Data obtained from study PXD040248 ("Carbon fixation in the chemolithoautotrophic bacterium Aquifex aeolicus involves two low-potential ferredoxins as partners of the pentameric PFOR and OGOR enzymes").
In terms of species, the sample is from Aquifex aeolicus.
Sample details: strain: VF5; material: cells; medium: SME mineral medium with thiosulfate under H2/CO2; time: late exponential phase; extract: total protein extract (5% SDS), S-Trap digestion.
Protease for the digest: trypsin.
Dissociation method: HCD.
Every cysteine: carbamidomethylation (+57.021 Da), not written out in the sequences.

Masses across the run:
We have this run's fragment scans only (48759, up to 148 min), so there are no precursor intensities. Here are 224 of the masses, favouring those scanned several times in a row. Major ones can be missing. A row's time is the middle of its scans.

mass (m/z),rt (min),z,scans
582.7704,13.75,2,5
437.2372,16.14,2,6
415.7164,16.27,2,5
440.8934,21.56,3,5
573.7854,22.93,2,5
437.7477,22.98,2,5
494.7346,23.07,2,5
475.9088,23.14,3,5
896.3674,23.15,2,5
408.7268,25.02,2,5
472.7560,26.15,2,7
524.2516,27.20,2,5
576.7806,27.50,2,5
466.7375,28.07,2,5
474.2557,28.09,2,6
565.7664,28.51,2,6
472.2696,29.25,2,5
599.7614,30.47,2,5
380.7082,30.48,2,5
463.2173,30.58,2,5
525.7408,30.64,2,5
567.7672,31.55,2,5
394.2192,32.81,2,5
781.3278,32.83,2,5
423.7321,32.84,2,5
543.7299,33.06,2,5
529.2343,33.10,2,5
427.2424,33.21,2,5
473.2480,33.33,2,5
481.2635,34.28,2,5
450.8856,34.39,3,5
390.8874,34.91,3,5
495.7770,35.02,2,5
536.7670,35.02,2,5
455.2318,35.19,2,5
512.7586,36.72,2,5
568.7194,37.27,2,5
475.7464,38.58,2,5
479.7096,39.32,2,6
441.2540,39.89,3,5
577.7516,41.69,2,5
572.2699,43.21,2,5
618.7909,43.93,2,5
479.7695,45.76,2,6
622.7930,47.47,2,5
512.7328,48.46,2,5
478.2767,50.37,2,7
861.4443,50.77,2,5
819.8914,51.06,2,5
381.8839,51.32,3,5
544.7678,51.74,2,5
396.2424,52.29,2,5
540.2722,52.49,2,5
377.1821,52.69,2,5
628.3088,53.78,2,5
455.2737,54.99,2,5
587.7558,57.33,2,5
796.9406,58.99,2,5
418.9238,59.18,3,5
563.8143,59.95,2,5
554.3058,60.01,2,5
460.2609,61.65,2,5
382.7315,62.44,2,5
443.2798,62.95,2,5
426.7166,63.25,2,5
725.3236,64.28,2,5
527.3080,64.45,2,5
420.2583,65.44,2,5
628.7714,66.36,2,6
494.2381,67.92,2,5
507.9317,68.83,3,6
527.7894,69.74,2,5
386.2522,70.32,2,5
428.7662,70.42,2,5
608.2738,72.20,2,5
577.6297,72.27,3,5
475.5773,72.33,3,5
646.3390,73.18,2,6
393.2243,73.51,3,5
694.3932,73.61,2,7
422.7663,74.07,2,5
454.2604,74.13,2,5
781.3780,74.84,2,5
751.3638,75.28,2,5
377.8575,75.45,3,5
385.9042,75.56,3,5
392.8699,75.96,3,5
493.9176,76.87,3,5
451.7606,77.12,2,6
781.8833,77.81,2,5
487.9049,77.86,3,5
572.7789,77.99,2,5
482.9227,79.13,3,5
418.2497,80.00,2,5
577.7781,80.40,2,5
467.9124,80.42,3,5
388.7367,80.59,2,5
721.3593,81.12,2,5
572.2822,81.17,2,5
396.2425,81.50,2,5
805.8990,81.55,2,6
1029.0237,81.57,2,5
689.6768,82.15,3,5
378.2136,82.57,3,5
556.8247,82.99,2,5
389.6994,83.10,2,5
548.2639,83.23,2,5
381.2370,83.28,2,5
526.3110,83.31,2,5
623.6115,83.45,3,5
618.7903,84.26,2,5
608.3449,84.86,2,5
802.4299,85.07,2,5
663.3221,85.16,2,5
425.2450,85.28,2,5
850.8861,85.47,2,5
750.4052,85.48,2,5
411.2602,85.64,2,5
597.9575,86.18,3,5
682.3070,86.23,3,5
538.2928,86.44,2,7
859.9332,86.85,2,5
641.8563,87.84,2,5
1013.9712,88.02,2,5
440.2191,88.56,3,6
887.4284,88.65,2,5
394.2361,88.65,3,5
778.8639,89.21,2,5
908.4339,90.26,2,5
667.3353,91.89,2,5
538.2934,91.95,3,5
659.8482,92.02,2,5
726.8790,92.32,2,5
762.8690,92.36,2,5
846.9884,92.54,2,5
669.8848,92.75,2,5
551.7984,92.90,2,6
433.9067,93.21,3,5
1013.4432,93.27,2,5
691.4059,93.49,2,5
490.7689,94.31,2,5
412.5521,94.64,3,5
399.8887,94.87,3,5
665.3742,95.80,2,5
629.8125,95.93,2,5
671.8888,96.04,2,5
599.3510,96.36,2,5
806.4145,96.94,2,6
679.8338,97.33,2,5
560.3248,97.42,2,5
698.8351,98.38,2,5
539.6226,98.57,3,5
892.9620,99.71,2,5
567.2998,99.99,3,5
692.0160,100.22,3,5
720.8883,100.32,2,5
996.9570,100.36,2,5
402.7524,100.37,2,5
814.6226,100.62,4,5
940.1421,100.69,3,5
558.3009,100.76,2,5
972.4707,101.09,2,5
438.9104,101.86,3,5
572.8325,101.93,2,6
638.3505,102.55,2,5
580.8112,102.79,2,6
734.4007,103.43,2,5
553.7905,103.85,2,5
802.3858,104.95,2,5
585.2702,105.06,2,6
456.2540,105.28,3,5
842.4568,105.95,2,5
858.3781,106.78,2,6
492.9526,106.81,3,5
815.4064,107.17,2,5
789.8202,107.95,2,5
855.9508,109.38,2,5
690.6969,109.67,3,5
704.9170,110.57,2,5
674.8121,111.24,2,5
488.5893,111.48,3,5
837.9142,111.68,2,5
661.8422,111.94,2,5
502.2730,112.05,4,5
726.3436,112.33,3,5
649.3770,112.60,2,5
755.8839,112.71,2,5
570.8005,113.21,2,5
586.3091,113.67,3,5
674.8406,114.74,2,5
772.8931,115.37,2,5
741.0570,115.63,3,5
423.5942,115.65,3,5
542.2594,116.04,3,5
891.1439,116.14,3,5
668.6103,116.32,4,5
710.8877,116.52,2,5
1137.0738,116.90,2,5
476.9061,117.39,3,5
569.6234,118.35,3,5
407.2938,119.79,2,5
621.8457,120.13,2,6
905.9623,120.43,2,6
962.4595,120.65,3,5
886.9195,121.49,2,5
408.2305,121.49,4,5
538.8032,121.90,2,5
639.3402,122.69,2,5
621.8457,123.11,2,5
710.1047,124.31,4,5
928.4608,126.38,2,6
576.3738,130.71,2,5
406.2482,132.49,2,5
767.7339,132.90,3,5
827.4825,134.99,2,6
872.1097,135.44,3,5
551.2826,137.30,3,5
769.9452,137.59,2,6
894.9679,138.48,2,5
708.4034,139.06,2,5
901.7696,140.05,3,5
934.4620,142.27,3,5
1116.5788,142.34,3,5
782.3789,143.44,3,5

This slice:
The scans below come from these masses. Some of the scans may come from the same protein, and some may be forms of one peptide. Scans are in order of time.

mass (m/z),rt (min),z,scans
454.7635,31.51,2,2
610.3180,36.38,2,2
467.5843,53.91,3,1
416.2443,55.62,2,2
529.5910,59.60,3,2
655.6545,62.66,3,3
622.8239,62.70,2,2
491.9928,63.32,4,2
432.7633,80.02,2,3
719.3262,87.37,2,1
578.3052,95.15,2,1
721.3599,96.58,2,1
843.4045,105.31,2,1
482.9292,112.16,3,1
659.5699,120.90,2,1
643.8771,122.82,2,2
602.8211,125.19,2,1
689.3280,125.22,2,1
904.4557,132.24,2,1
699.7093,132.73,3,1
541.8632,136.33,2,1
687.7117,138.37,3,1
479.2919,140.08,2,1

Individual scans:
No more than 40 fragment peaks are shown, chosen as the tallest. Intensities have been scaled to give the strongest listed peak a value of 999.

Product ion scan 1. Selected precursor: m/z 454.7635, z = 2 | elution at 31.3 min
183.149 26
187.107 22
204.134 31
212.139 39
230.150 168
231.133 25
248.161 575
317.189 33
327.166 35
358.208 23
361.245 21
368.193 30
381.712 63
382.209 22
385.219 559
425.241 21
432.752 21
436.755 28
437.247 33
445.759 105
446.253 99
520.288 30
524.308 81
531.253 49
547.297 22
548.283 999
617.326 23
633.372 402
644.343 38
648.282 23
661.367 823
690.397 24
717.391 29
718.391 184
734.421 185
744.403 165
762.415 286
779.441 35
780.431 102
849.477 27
Candidates, best first:
1) RLDYITK	confident, 99%
Protein: Ancillary SecYEG translocon subunit/Cell division coordinator CpoB TPR domain-containing protein (aq_1247, O67290)
Annotation:
y2-H2O	230.150
y2-NH3	231.133
y2	248.161
y3	361.245
b3-NH3	368.193
b6++	381.712
b3	385.219
precursor-H2O++	445.759
precursor-NH3++	446.253
a4	520.288
y4	524.308
b4-NH3	531.253
b4	548.283
a5	633.372
b5-NH3	644.343
b5	661.367
a6	734.421
b6-H2O	744.403
b6	762.415

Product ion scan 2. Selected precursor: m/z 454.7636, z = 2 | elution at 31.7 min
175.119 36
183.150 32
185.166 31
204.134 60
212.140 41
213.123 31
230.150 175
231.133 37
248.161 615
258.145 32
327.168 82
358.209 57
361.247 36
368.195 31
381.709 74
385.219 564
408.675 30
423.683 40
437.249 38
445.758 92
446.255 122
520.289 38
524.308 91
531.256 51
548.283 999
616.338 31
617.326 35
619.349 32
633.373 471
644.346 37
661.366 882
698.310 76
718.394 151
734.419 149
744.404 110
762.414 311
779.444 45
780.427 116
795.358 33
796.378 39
The same precursor as scan 1 and at about the same time. Recurring here: that scan's b3, b4, b5, b6, b6++, y2, y3 and y4.
Candidates, best first:
1) RLDYITK	confident, 99%
Protein: Ancillary SecYEG translocon subunit/Cell division coordinator CpoB TPR domain-containing protein (aq_1247, O67290)
Annotation:
y2-H2O	230.150
y2-NH3	231.133
y2	248.161
y3	361.247
b3-NH3	368.195
b6++	381.709
b3	385.219
precursor-H2O++	445.758
a4	520.289
y4	524.308
b4-NH3	531.256
b4	548.283
a5	633.373
b5-NH3	644.346
b5	661.366
a6	734.419
b6-H2O	744.404
b6	762.414

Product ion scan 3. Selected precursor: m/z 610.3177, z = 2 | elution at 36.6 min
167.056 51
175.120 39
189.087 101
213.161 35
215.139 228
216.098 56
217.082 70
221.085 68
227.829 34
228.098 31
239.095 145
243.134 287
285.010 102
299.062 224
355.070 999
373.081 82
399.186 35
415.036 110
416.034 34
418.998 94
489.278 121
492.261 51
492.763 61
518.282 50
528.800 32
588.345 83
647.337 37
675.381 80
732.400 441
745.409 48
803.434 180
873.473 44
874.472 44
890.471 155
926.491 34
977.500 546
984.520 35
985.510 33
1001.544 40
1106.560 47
Candidates, best first:
1) LESSAGSVSQVR	confident, 99%
Protein: DNA repair protein RadA (radA, O66827)
Annotation:
y1	175.120
int(ES-CO)	189.087
a2	215.139
int(SQ)	216.098
int(ES)	217.082
b2	243.134
b4-H2O	399.186
y4	489.278
y5	588.345
y6	675.381
y7	732.400
y8	803.434
y9	890.471
y10	977.500

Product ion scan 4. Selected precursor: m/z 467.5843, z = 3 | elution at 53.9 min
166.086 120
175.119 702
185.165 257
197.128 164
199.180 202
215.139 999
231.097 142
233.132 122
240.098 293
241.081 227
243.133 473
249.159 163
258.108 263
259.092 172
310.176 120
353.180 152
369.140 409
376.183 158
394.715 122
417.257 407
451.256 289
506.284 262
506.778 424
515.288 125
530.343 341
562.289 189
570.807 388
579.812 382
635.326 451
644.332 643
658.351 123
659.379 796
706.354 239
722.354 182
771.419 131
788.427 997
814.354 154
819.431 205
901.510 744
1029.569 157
Candidates, best first:
1) IEEQLEEINKR	confident, 99%
Protein: Ancillary SecYEG translocon subunit/Cell division coordinator CpoB TPR domain-containing protein (aq_1247, O67290)
Annotation:
y1	175.119
a2	215.139
int(EE-CO)	231.097
int(EQ-H2O)	240.098
int(EE-H2O)	241.081
b2	243.133
int(EQ)	258.108
int(EE)	259.092
y6++	394.715
y3	417.257
y7++	451.256
y8-H2O++	506.284
y8-NH3++	506.778
y8++	515.288
y4	530.343
y9-H2O++	570.807
y9++	579.812
y10-H2O++	635.326
y10++	644.332
y5	659.379
y6	788.427
y7	901.510
y8	1029.569

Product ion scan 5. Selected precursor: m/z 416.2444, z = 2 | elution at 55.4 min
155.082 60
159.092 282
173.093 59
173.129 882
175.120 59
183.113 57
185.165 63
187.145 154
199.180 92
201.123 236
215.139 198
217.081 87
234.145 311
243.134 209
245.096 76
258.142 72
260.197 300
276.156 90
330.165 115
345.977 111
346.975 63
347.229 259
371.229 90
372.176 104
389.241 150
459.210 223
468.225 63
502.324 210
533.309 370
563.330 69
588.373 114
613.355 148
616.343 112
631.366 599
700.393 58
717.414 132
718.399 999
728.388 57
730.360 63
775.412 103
Candidates, best first:
1) LSELEIK	probable, 95%
Protein: Ancillary SecYEG translocon subunit/Cell division coordinator CpoB TPR domain-containing protein (aq_1247, O67290)
Annotation:
a2	173.129
b2-H2O	183.113
b2	201.123
int(EL-CO)	215.139
int(SE)	217.081
int(EL)	243.134
y2	260.197
b3	330.165
y3-H2O	371.229
int(ELE)	372.176
y3	389.241
int(SELE)	459.210
y4	502.324
y5-H2O	613.355
y5	631.366
y6-H2O	700.393
y6	718.399

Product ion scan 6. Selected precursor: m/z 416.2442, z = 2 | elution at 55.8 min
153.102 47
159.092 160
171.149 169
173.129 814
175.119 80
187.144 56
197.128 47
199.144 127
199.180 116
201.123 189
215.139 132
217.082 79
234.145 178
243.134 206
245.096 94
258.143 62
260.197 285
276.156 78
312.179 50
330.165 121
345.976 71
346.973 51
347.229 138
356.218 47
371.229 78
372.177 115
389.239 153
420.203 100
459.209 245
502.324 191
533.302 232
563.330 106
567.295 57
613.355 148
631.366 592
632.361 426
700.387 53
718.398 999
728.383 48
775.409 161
The same precursor as scan 5 and at about the same time. Recurring here: that scan's b2, b3, y2, y3, y4, y5 and y6.
Candidates, best first:
1) LSELEIK	probable, 95%
Protein: Ancillary SecYEG translocon subunit/Cell division coordinator CpoB TPR domain-containing protein (aq_1247, O67290)
Annotation:
a2	173.129
b2	201.123
int(EL-CO)	215.139
int(SE)	217.082
int(EL)	243.134
y2	260.197
b3	330.165
int(LEI)	356.218
y3-H2O	371.229
int(ELE)	372.177
y3	389.239
int(SELE)	459.209
y4	502.324
y5-H2O	613.355
y5	631.366
y6-H2O	700.387
y6	718.398

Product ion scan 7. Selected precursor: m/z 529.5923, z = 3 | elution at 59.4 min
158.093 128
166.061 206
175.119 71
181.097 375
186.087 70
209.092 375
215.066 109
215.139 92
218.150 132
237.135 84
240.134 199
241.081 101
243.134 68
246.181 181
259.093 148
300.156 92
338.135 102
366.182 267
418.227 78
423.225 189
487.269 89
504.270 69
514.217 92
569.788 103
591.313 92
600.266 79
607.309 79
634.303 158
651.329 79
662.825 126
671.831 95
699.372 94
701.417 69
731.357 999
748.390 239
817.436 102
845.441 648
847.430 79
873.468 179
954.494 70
Candidates, best first:
1) EPEEEKPPFEEVK	confident, 99%
Protein: Ancillary SecYEG translocon subunit/Cell division coordinator CpoB TPR domain-containing protein (aq_1247, O67290)
Annotation:
b2-H2O	209.092
int(EE-H2O)	241.081
y2	246.181
int(EE)	259.093
b3-H2O	338.135
y6-NH3++	366.182
y7++	423.225
y8++	487.269
y4	504.270
int(PPFEE)	600.266
y10-H2O++	607.309
y5-NH3	634.303
y5	651.329
y11-H2O++	671.831
y6-NH3	731.357
y6	748.390
y7	845.441

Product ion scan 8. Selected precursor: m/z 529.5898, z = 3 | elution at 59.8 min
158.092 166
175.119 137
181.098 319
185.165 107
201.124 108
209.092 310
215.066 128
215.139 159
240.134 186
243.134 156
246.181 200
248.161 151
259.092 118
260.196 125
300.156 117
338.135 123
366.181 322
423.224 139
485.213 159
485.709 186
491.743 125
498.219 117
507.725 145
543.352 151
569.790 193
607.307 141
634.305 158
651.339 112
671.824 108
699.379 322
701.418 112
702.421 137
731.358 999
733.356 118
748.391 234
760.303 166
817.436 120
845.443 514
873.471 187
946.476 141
The same precursor as scan 7 and at about the same time. Shared peaks include scan 7's y2, y5, y6, y7 and y7++.
Candidates, best first:
1) EPEEEKPPFEEVK	probable, 90%
Protein: Ancillary SecYEG translocon subunit/Cell division coordinator CpoB TPR domain-containing protein (aq_1247, O67290)
Annotation:
b2-H2O	209.092
y2	246.181
int(EE)	259.092
b3-H2O	338.135
y6-NH3++	366.181
y7++	423.224
y10-H2O++	607.307
y5-NH3	634.305
y5	651.339
y11-H2O++	671.824
y6-NH3	731.358
y6	748.391
y7	845.443

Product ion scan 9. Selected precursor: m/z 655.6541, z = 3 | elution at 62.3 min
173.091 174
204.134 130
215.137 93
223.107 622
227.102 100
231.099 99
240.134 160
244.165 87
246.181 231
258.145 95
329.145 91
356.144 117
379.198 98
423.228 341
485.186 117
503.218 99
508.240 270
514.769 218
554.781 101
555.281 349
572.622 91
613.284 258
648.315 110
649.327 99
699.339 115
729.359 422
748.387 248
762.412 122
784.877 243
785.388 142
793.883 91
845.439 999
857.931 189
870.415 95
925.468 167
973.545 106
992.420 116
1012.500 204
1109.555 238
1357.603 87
Against scan 7, the neutral mass is about 378.19 Da heavier. The peaks in common include scan 7's y2, y6, y7 and y7++.
Candidates, best first:
1) SYKEPEEEKPPFEEVK	probable, 90%
Protein: Ancillary SecYEG translocon subunit/Cell division coordinator CpoB TPR domain-containing protein (aq_1247, O67290)
Annotation:
a2	223.107
int(EP)	227.102
int(KE-H2O)	240.134
y2	246.181
int(KE)	258.145
int(EPE)	356.144
b3	379.198
y7++	423.228
int(EPEE)	485.186
b4	508.240
int(PEEEK)	613.284
int(PPFEEV)	699.339
y12++	729.359
y6	748.387
y13-H2O++	784.877
y13++	793.883
y7	845.439
y14++	857.931
b8	992.420

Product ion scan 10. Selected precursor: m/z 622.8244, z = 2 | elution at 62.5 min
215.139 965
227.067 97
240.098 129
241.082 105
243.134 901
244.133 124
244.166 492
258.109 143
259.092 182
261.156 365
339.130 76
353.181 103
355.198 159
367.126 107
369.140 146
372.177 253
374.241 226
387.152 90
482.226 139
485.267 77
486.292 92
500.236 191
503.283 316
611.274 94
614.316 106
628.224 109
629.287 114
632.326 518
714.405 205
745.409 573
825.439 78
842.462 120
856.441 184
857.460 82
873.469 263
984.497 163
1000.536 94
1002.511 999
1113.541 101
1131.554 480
Compared with scan 4, the neutral mass is about 156.10 Da lighter. Shared peaks include scan 4's b2. Moved by the same mass: scan 4's y3 to 261.156 (y2 here), y4 to 374.241 (y3 here), y5 to 503.283 (y4 here), y6 to 632.326 (y5 here), y7 to 745.409 (y6 here).
Candidates, best first:
1) IEEQLEEINK	confident, 99%
Protein: Ancillary SecYEG translocon subunit/Cell division coordinator CpoB TPR domain-containing protein (aq_1247, O67290)
Annotation:
a2	215.139
int(EQ-H2O)	240.098
int(EE-H2O)	241.082
b2	243.134
int(EQ)	258.109
int(EE)	259.092
y2	261.156
int(EEQ-H2O)	369.140
b3	372.177
y3	374.241
int(EEQ)	387.152
b4-H2O	482.226
y4-H2O	485.267
b4	500.236
y4	503.283
y5	632.326
y6	745.409
y7-NH3	856.441
y7	873.469
b8	984.497
y8	1002.511
y9-H2O	1113.541
y9	1131.554
Probably co-isolated: EDGTQDILEPK (2+, m/z 622.80): y2 244.166, y4 486.292, y6 714.405, y7 842.462, y9 1000.536

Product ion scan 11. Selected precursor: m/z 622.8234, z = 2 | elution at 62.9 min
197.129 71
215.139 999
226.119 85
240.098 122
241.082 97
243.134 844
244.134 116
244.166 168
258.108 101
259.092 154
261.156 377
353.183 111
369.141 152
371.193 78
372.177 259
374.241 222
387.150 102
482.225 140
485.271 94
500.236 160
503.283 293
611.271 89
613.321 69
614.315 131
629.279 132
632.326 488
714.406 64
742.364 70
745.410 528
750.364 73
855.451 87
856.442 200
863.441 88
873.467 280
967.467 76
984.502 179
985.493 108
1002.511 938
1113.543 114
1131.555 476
Same precursor as scan 10 and at about the same time. Recurring here: that scan's y2, y3, y4, y5, y6, y7, y8 and y9.
Candidates, best first:
1) IEEQLEEINK	confident, 99%
Protein: Ancillary SecYEG translocon subunit/Cell division coordinator CpoB TPR domain-containing protein (aq_1247, O67290)
Annotation:
a2	215.139
int(EQ-H2O)	240.098
int(EE-H2O)	241.082
b2	243.134
int(EQ)	258.108
int(EE)	259.092
y2	261.156
int(EQL-H2O)	353.183
int(EEQ-H2O)	369.141
int(EQL)	371.193
b3	372.177
y3	374.241
int(EEQ)	387.150
b4-H2O	482.225
y4-H2O	485.271
b4	500.236
y4	503.283
b5	613.321
precursor-NH3++	614.315
y5	632.326
b6	742.364
y6	745.410
y7-H2O	855.451
y7-NH3	856.442
y7	873.467
b8-NH3	967.467
y8-NH3	985.493
y8	1002.511
y9-H2O	1113.543
y9	1131.555

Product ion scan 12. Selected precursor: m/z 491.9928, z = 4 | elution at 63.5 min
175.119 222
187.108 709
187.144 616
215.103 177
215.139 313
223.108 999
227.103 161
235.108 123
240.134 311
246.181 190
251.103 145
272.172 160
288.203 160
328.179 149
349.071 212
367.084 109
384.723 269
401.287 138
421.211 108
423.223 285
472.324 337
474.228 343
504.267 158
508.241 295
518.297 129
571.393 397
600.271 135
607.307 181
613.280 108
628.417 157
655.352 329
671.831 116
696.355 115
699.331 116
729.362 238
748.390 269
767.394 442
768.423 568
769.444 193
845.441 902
Same neutral mass as scan 9, at another charge. Shared peaks include scan 9's b4, y2, y6, y7, y7++ and y12++.
Candidates, best first:
1) SYKEPEEEKPPFEEVK	probable, 90%
Protein: Ancillary SecYEG translocon subunit/Cell division coordinator CpoB TPR domain-containing protein (aq_1247, O67290)
Annotation:
a2	223.108
y2	246.181
b2	251.103
int(YKE)	421.211
y7++	423.223
y4	504.267
b4	508.241
int(PPFEE)	600.271
y10-H2O++	607.307
int(PEEEK)	613.280
y11-H2O++	671.831
int(PPFEEV)	699.331
y12++	729.362
y6	748.390
y7	845.441

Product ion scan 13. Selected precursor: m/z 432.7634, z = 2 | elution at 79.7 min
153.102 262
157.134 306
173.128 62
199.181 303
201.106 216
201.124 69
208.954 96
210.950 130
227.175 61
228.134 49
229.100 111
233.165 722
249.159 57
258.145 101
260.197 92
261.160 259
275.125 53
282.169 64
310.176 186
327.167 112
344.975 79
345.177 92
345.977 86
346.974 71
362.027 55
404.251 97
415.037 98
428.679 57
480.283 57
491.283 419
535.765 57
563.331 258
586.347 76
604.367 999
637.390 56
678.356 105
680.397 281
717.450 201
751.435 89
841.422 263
Candidates, best first:
1) FLISGSIK	confident, 99%
Protein: Uncharacterized protein aq_1264 (aq_1264, O67303)
Annotation:
int(IS-CO)	173.128
int(LI-CO)	199.181
int(IS)	201.124
int(LI)	227.175
a2	233.165
int(ISG)	258.145
y2	260.197
b2	261.160
int(ISGS)	345.177
y4	404.251
y5	491.283
y6	604.367
y7	717.450

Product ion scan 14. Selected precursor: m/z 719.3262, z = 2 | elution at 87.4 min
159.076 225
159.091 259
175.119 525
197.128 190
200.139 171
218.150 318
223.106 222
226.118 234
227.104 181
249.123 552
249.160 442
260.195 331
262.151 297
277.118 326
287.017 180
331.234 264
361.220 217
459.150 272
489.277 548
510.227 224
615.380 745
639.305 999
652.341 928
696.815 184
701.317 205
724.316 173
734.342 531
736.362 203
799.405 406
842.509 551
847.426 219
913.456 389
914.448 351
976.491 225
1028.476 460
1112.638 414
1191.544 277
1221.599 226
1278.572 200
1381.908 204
Candidates, best first:
1) ASSYDNFYGAVSR selected as M+1	confident, 99%
Protein: Transglycosylase SLT domain-containing protein (aq_1796, O67665)
Annotation:
b2	159.076
y1	175.119
y2	262.151
y3	361.220
y5	489.277
y6	652.341
y7	799.405
y8	913.456
y9	1028.476
y10	1191.544
y11	1278.572

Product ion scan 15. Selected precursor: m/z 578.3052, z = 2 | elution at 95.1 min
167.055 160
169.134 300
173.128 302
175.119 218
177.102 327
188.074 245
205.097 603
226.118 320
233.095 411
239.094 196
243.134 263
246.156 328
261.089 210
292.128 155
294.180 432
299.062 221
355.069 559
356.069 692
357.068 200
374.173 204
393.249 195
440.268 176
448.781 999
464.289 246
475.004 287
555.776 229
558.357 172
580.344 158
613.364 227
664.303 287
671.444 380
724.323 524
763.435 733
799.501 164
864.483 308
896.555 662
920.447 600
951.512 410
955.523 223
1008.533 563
Candidates, best first:
1) FGSTGEIAVFK	confident, 99%
Protein: DNA repair protein RadA (radA, O66827)
Annotation:
a2	177.102
b2	205.097
b3	292.128
y2	294.180
y3	393.249
y4	464.289
y7	763.435
y8	864.483
y9	951.512
y10	1008.533

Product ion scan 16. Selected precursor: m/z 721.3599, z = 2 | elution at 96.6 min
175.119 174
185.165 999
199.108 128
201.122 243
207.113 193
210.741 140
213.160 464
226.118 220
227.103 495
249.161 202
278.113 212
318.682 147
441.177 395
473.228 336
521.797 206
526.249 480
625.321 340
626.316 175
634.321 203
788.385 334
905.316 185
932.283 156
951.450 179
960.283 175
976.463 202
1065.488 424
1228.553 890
Candidates, best first:
1) VLYNYYVYSEK selected as M+1	confident, 99%
Protein: Transglycosylase SLT domain-containing protein (aq_1796, O67665)
Annotation:
a2	185.165
b2	213.160
int(YN)	278.113
int(YNY)	441.177
y4	526.249
y5	625.321
y6	788.385
y7	951.450
y8	1065.488
y9	1228.553

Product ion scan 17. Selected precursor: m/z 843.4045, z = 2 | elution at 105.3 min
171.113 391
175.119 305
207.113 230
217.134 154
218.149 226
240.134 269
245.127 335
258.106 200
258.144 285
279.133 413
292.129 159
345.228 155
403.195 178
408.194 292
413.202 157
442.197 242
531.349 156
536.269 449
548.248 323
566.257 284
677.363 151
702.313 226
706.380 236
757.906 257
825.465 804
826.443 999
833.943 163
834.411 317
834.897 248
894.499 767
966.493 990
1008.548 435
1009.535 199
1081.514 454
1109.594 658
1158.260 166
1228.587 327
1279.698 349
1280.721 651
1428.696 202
Candidates, best first:
1) QESLFDPYAVSSSGAK	probable, 90%
Protein: Transglycosylase SLT domain-containing protein (aq_1796, O67665)
Annotation:
y2	218.149
b2	258.106
y3-NH3	258.144
y6	536.269
b6-H2O	702.313
y8	706.380
precursor-H2O++	834.411
precursor-NH3++	834.897
y10	966.493
y11	1081.514
y12	1228.587
y14	1428.696
Probably co-isolated: GLSFGLTNPHEVTLAK (2+, m/z 842.46): b2 171.113, y5 531.349, y8 894.499, y9 1008.548, y10 1109.594, y12 1279.698

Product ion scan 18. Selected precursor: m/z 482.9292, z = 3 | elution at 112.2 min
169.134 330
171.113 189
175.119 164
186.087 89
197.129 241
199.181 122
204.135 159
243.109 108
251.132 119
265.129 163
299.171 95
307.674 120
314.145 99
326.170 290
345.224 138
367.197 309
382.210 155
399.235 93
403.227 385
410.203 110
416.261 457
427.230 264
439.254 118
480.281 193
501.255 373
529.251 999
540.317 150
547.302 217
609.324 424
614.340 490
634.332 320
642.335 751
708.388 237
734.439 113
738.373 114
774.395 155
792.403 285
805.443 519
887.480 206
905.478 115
Candidates, best first: not identified
Some peaks fit a peptide that may have been co-isolated: LGANAILGTSMAVAR (3+, m/z 482.27): b2 171.113, y1 175.119, y3 345.224, y4 416.261, b5 427.230, b6 540.317, y5 547.302, y6 634.332, y8 792.403

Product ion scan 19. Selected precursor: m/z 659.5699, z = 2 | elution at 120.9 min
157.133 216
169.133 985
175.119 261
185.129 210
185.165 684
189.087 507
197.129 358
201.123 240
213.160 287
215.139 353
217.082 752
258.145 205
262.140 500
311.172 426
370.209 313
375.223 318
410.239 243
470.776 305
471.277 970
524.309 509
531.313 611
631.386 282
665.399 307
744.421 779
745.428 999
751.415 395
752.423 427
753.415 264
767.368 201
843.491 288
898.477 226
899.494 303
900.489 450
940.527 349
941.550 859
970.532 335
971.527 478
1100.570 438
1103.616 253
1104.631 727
Candidates, best first: none found

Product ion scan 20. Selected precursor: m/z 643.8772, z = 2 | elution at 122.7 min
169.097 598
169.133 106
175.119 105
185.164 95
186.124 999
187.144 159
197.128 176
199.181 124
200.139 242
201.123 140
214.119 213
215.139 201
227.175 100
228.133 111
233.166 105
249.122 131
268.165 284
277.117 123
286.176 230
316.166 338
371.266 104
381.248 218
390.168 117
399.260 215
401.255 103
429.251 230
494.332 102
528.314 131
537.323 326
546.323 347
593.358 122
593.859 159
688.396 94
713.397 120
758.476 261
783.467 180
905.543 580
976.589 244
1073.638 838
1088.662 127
Candidates, best first:
1) NVPAFIVGQITK	probable, 90%
Protein: DNA repair protein RadA (radA, O66827)
Annotation:
int(PA)	169.097
int(VP-CO)	169.133
a2	186.124
int(IT-CO)	187.144
int(VP)	197.128
b2	214.119
int(IT)	215.139
int(VPA)	268.165
int(PAF)	316.166
int(PAFI)	429.251
y5-H2O	528.314
y10++	537.323
y5	546.323
y7	758.476
y8	905.543
y9	976.589
y10	1073.638

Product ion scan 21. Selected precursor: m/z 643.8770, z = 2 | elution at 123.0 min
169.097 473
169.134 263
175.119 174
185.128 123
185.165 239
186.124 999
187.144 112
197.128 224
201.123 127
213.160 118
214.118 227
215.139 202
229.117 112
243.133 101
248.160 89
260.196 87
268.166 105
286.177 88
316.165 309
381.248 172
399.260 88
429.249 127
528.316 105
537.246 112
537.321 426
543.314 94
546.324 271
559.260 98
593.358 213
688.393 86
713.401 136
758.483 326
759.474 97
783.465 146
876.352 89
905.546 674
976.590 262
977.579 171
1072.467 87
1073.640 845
The same precursor as scan 20 and at about the same time. Recurring here: scan 20's b2, y5, y7, y8, y9, y10 and y10++.
Candidates, best first:
1) NVPAFIVGQITK	confident, 99%
Protein: DNA repair protein RadA (radA, O66827)
Annotation:
int(PA)	169.097
int(VP-CO)	169.134
int(IV-CO)	185.165
a2	186.124
int(IT-CO)	187.144
int(VP)	197.128
int(IV)	213.160
b2	214.118
int(IT)	215.139
y2	248.160
int(VPA)	268.166
int(PAF)	316.165
int(PAFI)	429.249
y5-H2O	528.316
y10++	537.321
y5	546.324
y7	758.483
y8	905.546
y9	976.590
y10	1073.640

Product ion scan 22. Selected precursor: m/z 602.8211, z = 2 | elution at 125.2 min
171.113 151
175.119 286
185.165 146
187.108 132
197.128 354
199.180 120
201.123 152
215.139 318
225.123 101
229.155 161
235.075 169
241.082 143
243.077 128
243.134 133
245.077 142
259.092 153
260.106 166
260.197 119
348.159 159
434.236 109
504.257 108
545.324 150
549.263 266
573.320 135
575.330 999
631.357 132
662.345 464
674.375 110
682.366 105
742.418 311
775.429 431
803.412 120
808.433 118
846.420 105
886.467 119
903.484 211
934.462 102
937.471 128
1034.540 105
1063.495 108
Candidates, best first:
1) GLMQLIDSTAR	confident, 99%
Protein: Transglycosylase SLT domain-containing protein (aq_1796, O67665)
Annotation:
b2	171.113
y1	175.119
y4	434.236
y5	549.263
y6	662.345
y7	775.429
y8-NH3	886.467
y8	903.484
y9	1034.540

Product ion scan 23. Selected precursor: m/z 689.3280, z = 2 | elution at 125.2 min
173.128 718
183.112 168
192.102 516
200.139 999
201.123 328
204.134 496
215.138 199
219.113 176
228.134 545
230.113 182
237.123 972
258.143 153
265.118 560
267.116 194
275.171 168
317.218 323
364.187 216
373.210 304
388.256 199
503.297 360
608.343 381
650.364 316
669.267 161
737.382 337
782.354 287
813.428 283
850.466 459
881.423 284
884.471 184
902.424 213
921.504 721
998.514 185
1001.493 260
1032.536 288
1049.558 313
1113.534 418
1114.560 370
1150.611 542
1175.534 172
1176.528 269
Candidates, best first:
1) YTDNAYFWLGK	confident, 99%
Protein: Ancillary SecYEG translocon subunit/Cell division coordinator CpoB TPR domain-containing protein (aq_1247, O67290)
Annotation:
y2	204.134
a2	237.123
b2	265.118
y3	317.218
y4	503.297
y5	650.364
y6	813.428
y7	884.471
y8	998.514
y9	1113.534
Probably co-isolated: NLTQALEGYIQK (2+, m/z 689.37): b2 228.134, y2 275.171, y3 388.256, y5 608.343, y6 737.382, y7 850.466, y8 921.504, y9 1049.558, y10 1150.611

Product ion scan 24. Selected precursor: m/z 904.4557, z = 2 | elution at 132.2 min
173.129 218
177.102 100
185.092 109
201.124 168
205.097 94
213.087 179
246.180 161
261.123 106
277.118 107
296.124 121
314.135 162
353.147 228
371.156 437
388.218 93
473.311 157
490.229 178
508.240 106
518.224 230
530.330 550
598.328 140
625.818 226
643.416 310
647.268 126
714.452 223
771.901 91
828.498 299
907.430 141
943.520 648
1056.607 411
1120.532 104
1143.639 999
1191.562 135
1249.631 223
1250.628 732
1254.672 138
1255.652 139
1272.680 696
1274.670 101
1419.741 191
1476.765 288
Candidates, best first:
1) ETTGFESLDNALGGGLVK	confident, 99%
Protein: DNA repair protein RadA (radA, O66827)
Annotation:
int(SL-CO)	173.129
int(GF-CO)	177.102
int(SL)	201.124
int(GF)	205.097
b2-H2O	213.087
y2	246.180
int(FE)	277.118
b3-H2O	314.135
b4-H2O	371.156
y5	473.311
b5-H2O	518.224
y6	530.330
y7	643.416
b6-H2O	647.268
y8	714.452
y9	828.498
y10	943.520
y11	1056.607
y12	1143.639
y13-H2O	1254.672
y13-NH3	1255.652
y13	1272.680
y14	1419.741
y15	1476.765

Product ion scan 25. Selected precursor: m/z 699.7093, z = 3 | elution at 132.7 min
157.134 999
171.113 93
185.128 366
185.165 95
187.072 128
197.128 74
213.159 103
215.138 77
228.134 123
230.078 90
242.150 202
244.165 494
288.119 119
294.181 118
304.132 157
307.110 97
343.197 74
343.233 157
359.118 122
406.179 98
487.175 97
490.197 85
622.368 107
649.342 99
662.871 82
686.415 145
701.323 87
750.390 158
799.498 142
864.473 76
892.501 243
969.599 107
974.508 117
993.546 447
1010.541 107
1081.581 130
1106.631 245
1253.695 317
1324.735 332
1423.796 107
Candidates, best first:
1) ALGETMAVAFLTGNVHQIPK	confident, 99%
Protein: Phosphate transport system permease protein (pstC, O67816)
Annotation:
a2	157.134
int(LG)	171.113
b2	185.128
int(GE)	187.072
int(LT-H2O)	197.128
int(LT)	215.138
b3	242.150
y2	244.165
int(GET)	288.119
int(TMA)	304.132
y5	622.368
y12++	662.871
y8	892.501
y9	993.546
y10	1106.631
y11	1253.695
y12	1324.735
y13	1423.796

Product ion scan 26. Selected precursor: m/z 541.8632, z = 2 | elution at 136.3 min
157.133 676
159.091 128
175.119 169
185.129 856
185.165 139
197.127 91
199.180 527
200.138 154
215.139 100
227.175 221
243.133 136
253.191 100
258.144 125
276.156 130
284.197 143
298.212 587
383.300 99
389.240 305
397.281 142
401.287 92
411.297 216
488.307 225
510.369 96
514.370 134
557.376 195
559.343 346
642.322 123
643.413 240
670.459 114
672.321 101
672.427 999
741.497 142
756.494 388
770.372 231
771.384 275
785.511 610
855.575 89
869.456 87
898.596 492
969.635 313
Candidates, best first:
1) LALILAVLEK	confident, 99%
Protein: DNA repair protein RadA (radA, O66827)
Annotation:
a2	157.133
b2	185.129
int(LI-CO)	199.180
int(LE-CO)	215.139
int(LI)	227.175
int(LE)	243.133
y2-H2O	258.144
y2	276.156
int(LAV)	284.197
b3	298.212
a4	383.300
y3	389.240
int(ILAV)	397.281
b4	411.297
y4	488.307
y5	559.343
y6	672.427
y7	785.511
y8	898.596
y9	969.635
Probably co-isolated: EREINQVIEILLR (3+, m/z 542.32): y1 175.119, y3 401.287, y4 514.370, b5 642.322, y5 643.413, y6 756.494

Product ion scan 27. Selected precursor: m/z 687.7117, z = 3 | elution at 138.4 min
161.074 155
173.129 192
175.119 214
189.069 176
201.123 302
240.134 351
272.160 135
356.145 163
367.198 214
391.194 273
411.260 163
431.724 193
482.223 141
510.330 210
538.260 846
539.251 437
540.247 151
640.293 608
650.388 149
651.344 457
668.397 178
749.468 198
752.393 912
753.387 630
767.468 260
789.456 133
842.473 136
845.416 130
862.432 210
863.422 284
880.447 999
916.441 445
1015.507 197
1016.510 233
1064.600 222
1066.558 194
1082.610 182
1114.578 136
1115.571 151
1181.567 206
Candidates, best first:
1) EKPSLLVLDSVQTIFSER	confident, 99%
Protein: DNA repair protein RadA (radA, O66827)
Annotation:
int(SL-CO)	173.129
y1	175.119
int(SL)	201.123
b2-H2O	240.134
y3	391.194
int(PSLL)	411.260
y7-H2O++	431.724
int(PSLLV)	510.330
y4	538.260
b6-H2O	650.388
y5	651.344
b6	668.397
y6	752.393
b7	767.468
y7-H2O	862.432
y7-NH3	863.422
y7	880.447
b10-H2O	1064.600
y9	1066.558
b10	1082.610
y10	1181.567

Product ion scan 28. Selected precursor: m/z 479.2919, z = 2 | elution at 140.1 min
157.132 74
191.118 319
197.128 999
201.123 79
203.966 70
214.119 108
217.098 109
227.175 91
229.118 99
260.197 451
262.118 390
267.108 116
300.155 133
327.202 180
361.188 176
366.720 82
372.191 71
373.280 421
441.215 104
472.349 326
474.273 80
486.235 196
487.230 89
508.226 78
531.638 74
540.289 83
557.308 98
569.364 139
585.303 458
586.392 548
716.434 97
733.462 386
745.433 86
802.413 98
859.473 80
Candidates, best first:
1) (pyro)-QIFNVLIK	confident, 99%
Protein: Ancillary SecYEG translocon subunit/Cell division coordinator CpoB TPR domain-containing protein (aq_1247, O67290)
Annotation:
a2	197.128
int(NV)	214.119
int(LI)	227.175
y2	260.197
int(FN)	262.118
int(NVL)	327.202
int(FNV)	361.188
b3	372.191
y3	373.280
y4	472.349
int(IFNV)	474.273
b4	486.235
a5	557.308
y5-NH3	569.364
b5	585.303
y5	586.392
y6-NH3	716.434
y6	733.462

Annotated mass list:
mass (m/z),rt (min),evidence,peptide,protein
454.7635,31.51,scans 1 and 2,RLDYITK,Ancillary SecYEG translocon subunit/Cell division coordinator CpoB TPR domain-containing protein (O67290)
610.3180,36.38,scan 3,LESSAGSVSQVR,radA
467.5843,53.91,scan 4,IEEQLEEINKR,Ancillary SecYEG translocon subunit/Cell division coordinator CpoB TPR domain-containing protein (O67290)
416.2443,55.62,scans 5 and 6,LSELEIK,Ancillary SecYEG translocon subunit/Cell division coordinator CpoB TPR domain-containing protein (O67290)
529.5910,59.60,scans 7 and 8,EPEEEKPPFEEVK,Ancillary SecYEG translocon subunit/Cell division coordinator CpoB TPR domain-containing protein (O67290)
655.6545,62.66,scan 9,SYKEPEEEKPPFEEVK,Ancillary SecYEG translocon subunit/Cell division coordinator CpoB TPR domain-containing protein (O67290)
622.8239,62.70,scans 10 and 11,IEEQLEEINK,Ancillary SecYEG translocon subunit/Cell division coordinator CpoB TPR domain-containing protein (O67290)
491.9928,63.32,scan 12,SYKEPEEEKPPFEEVK,Ancillary SecYEG translocon subunit/Cell division coordinator CpoB TPR domain-containing protein (O67290)
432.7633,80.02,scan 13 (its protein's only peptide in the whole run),FLISGSIK,aq_1264 (rests on one peptide)
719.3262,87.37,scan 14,ASSYDNFYGAVSR selected as M+1,Transglycosylase SLT domain-containing protein (O67665)
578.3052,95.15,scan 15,FGSTGEIAVFK,radA
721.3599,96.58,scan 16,VLYNYYVYSEK selected as M+1,Transglycosylase SLT domain-containing protein (O67665)
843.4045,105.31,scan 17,QESLFDPYAVSSSGAK,Transglycosylase SLT domain-containing protein (O67665)
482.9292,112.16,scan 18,unknown,-
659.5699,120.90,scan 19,unknown,-
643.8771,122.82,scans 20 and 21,NVPAFIVGQITK,radA
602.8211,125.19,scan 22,GLMQLIDSTAR,Transglycosylase SLT domain-containing protein (O67665)
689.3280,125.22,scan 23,YTDNAYFWLGK,Ancillary SecYEG translocon subunit/Cell division coordinator CpoB TPR domain-containing protein (O67290)
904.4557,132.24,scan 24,ETTGFESLDNALGGGLVK,radA
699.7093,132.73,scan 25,ALGETMAVAFLTGNVHQIPK,pstC
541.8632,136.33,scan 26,LALILAVLEK,radA
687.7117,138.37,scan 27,EKPSLLVLDSVQTIFSER,radA
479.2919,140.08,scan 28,(pyro)-QIFNVLIK,Ancillary SecYEG translocon subunit/Cell division coordinator CpoB TPR domain-containing protein (O67290)

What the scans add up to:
- Scans 1, 2, 4, 5, 6, 7, 8, 9, 10, 11, 12, 23 and 28: 8 peptides of Ancillary SecYEG translocon subunit/Cell division coordinator CpoB TPR domain-containing protein (aq_1247, O67290). These scans cover residues 29-35, 46-62, 71-86, 126-136 and 149-156 of its 217 residues.
- Scans 3, 15, 20, 21, 24, 26 and 27: 6 peptides of DNA repair protein RadA (radA, O66827). These scans cover residues 66-83, 158-187, 201-212, 250-260 and 326-335 of its 444 residues.
- Scans 14, 16, 17 and 22: 4 peptides of Transglycosylase SLT domain-containing protein (aq_1796, O67665). These scans cover residues 114-126, 238-264 and 344-354 of its 359 residues.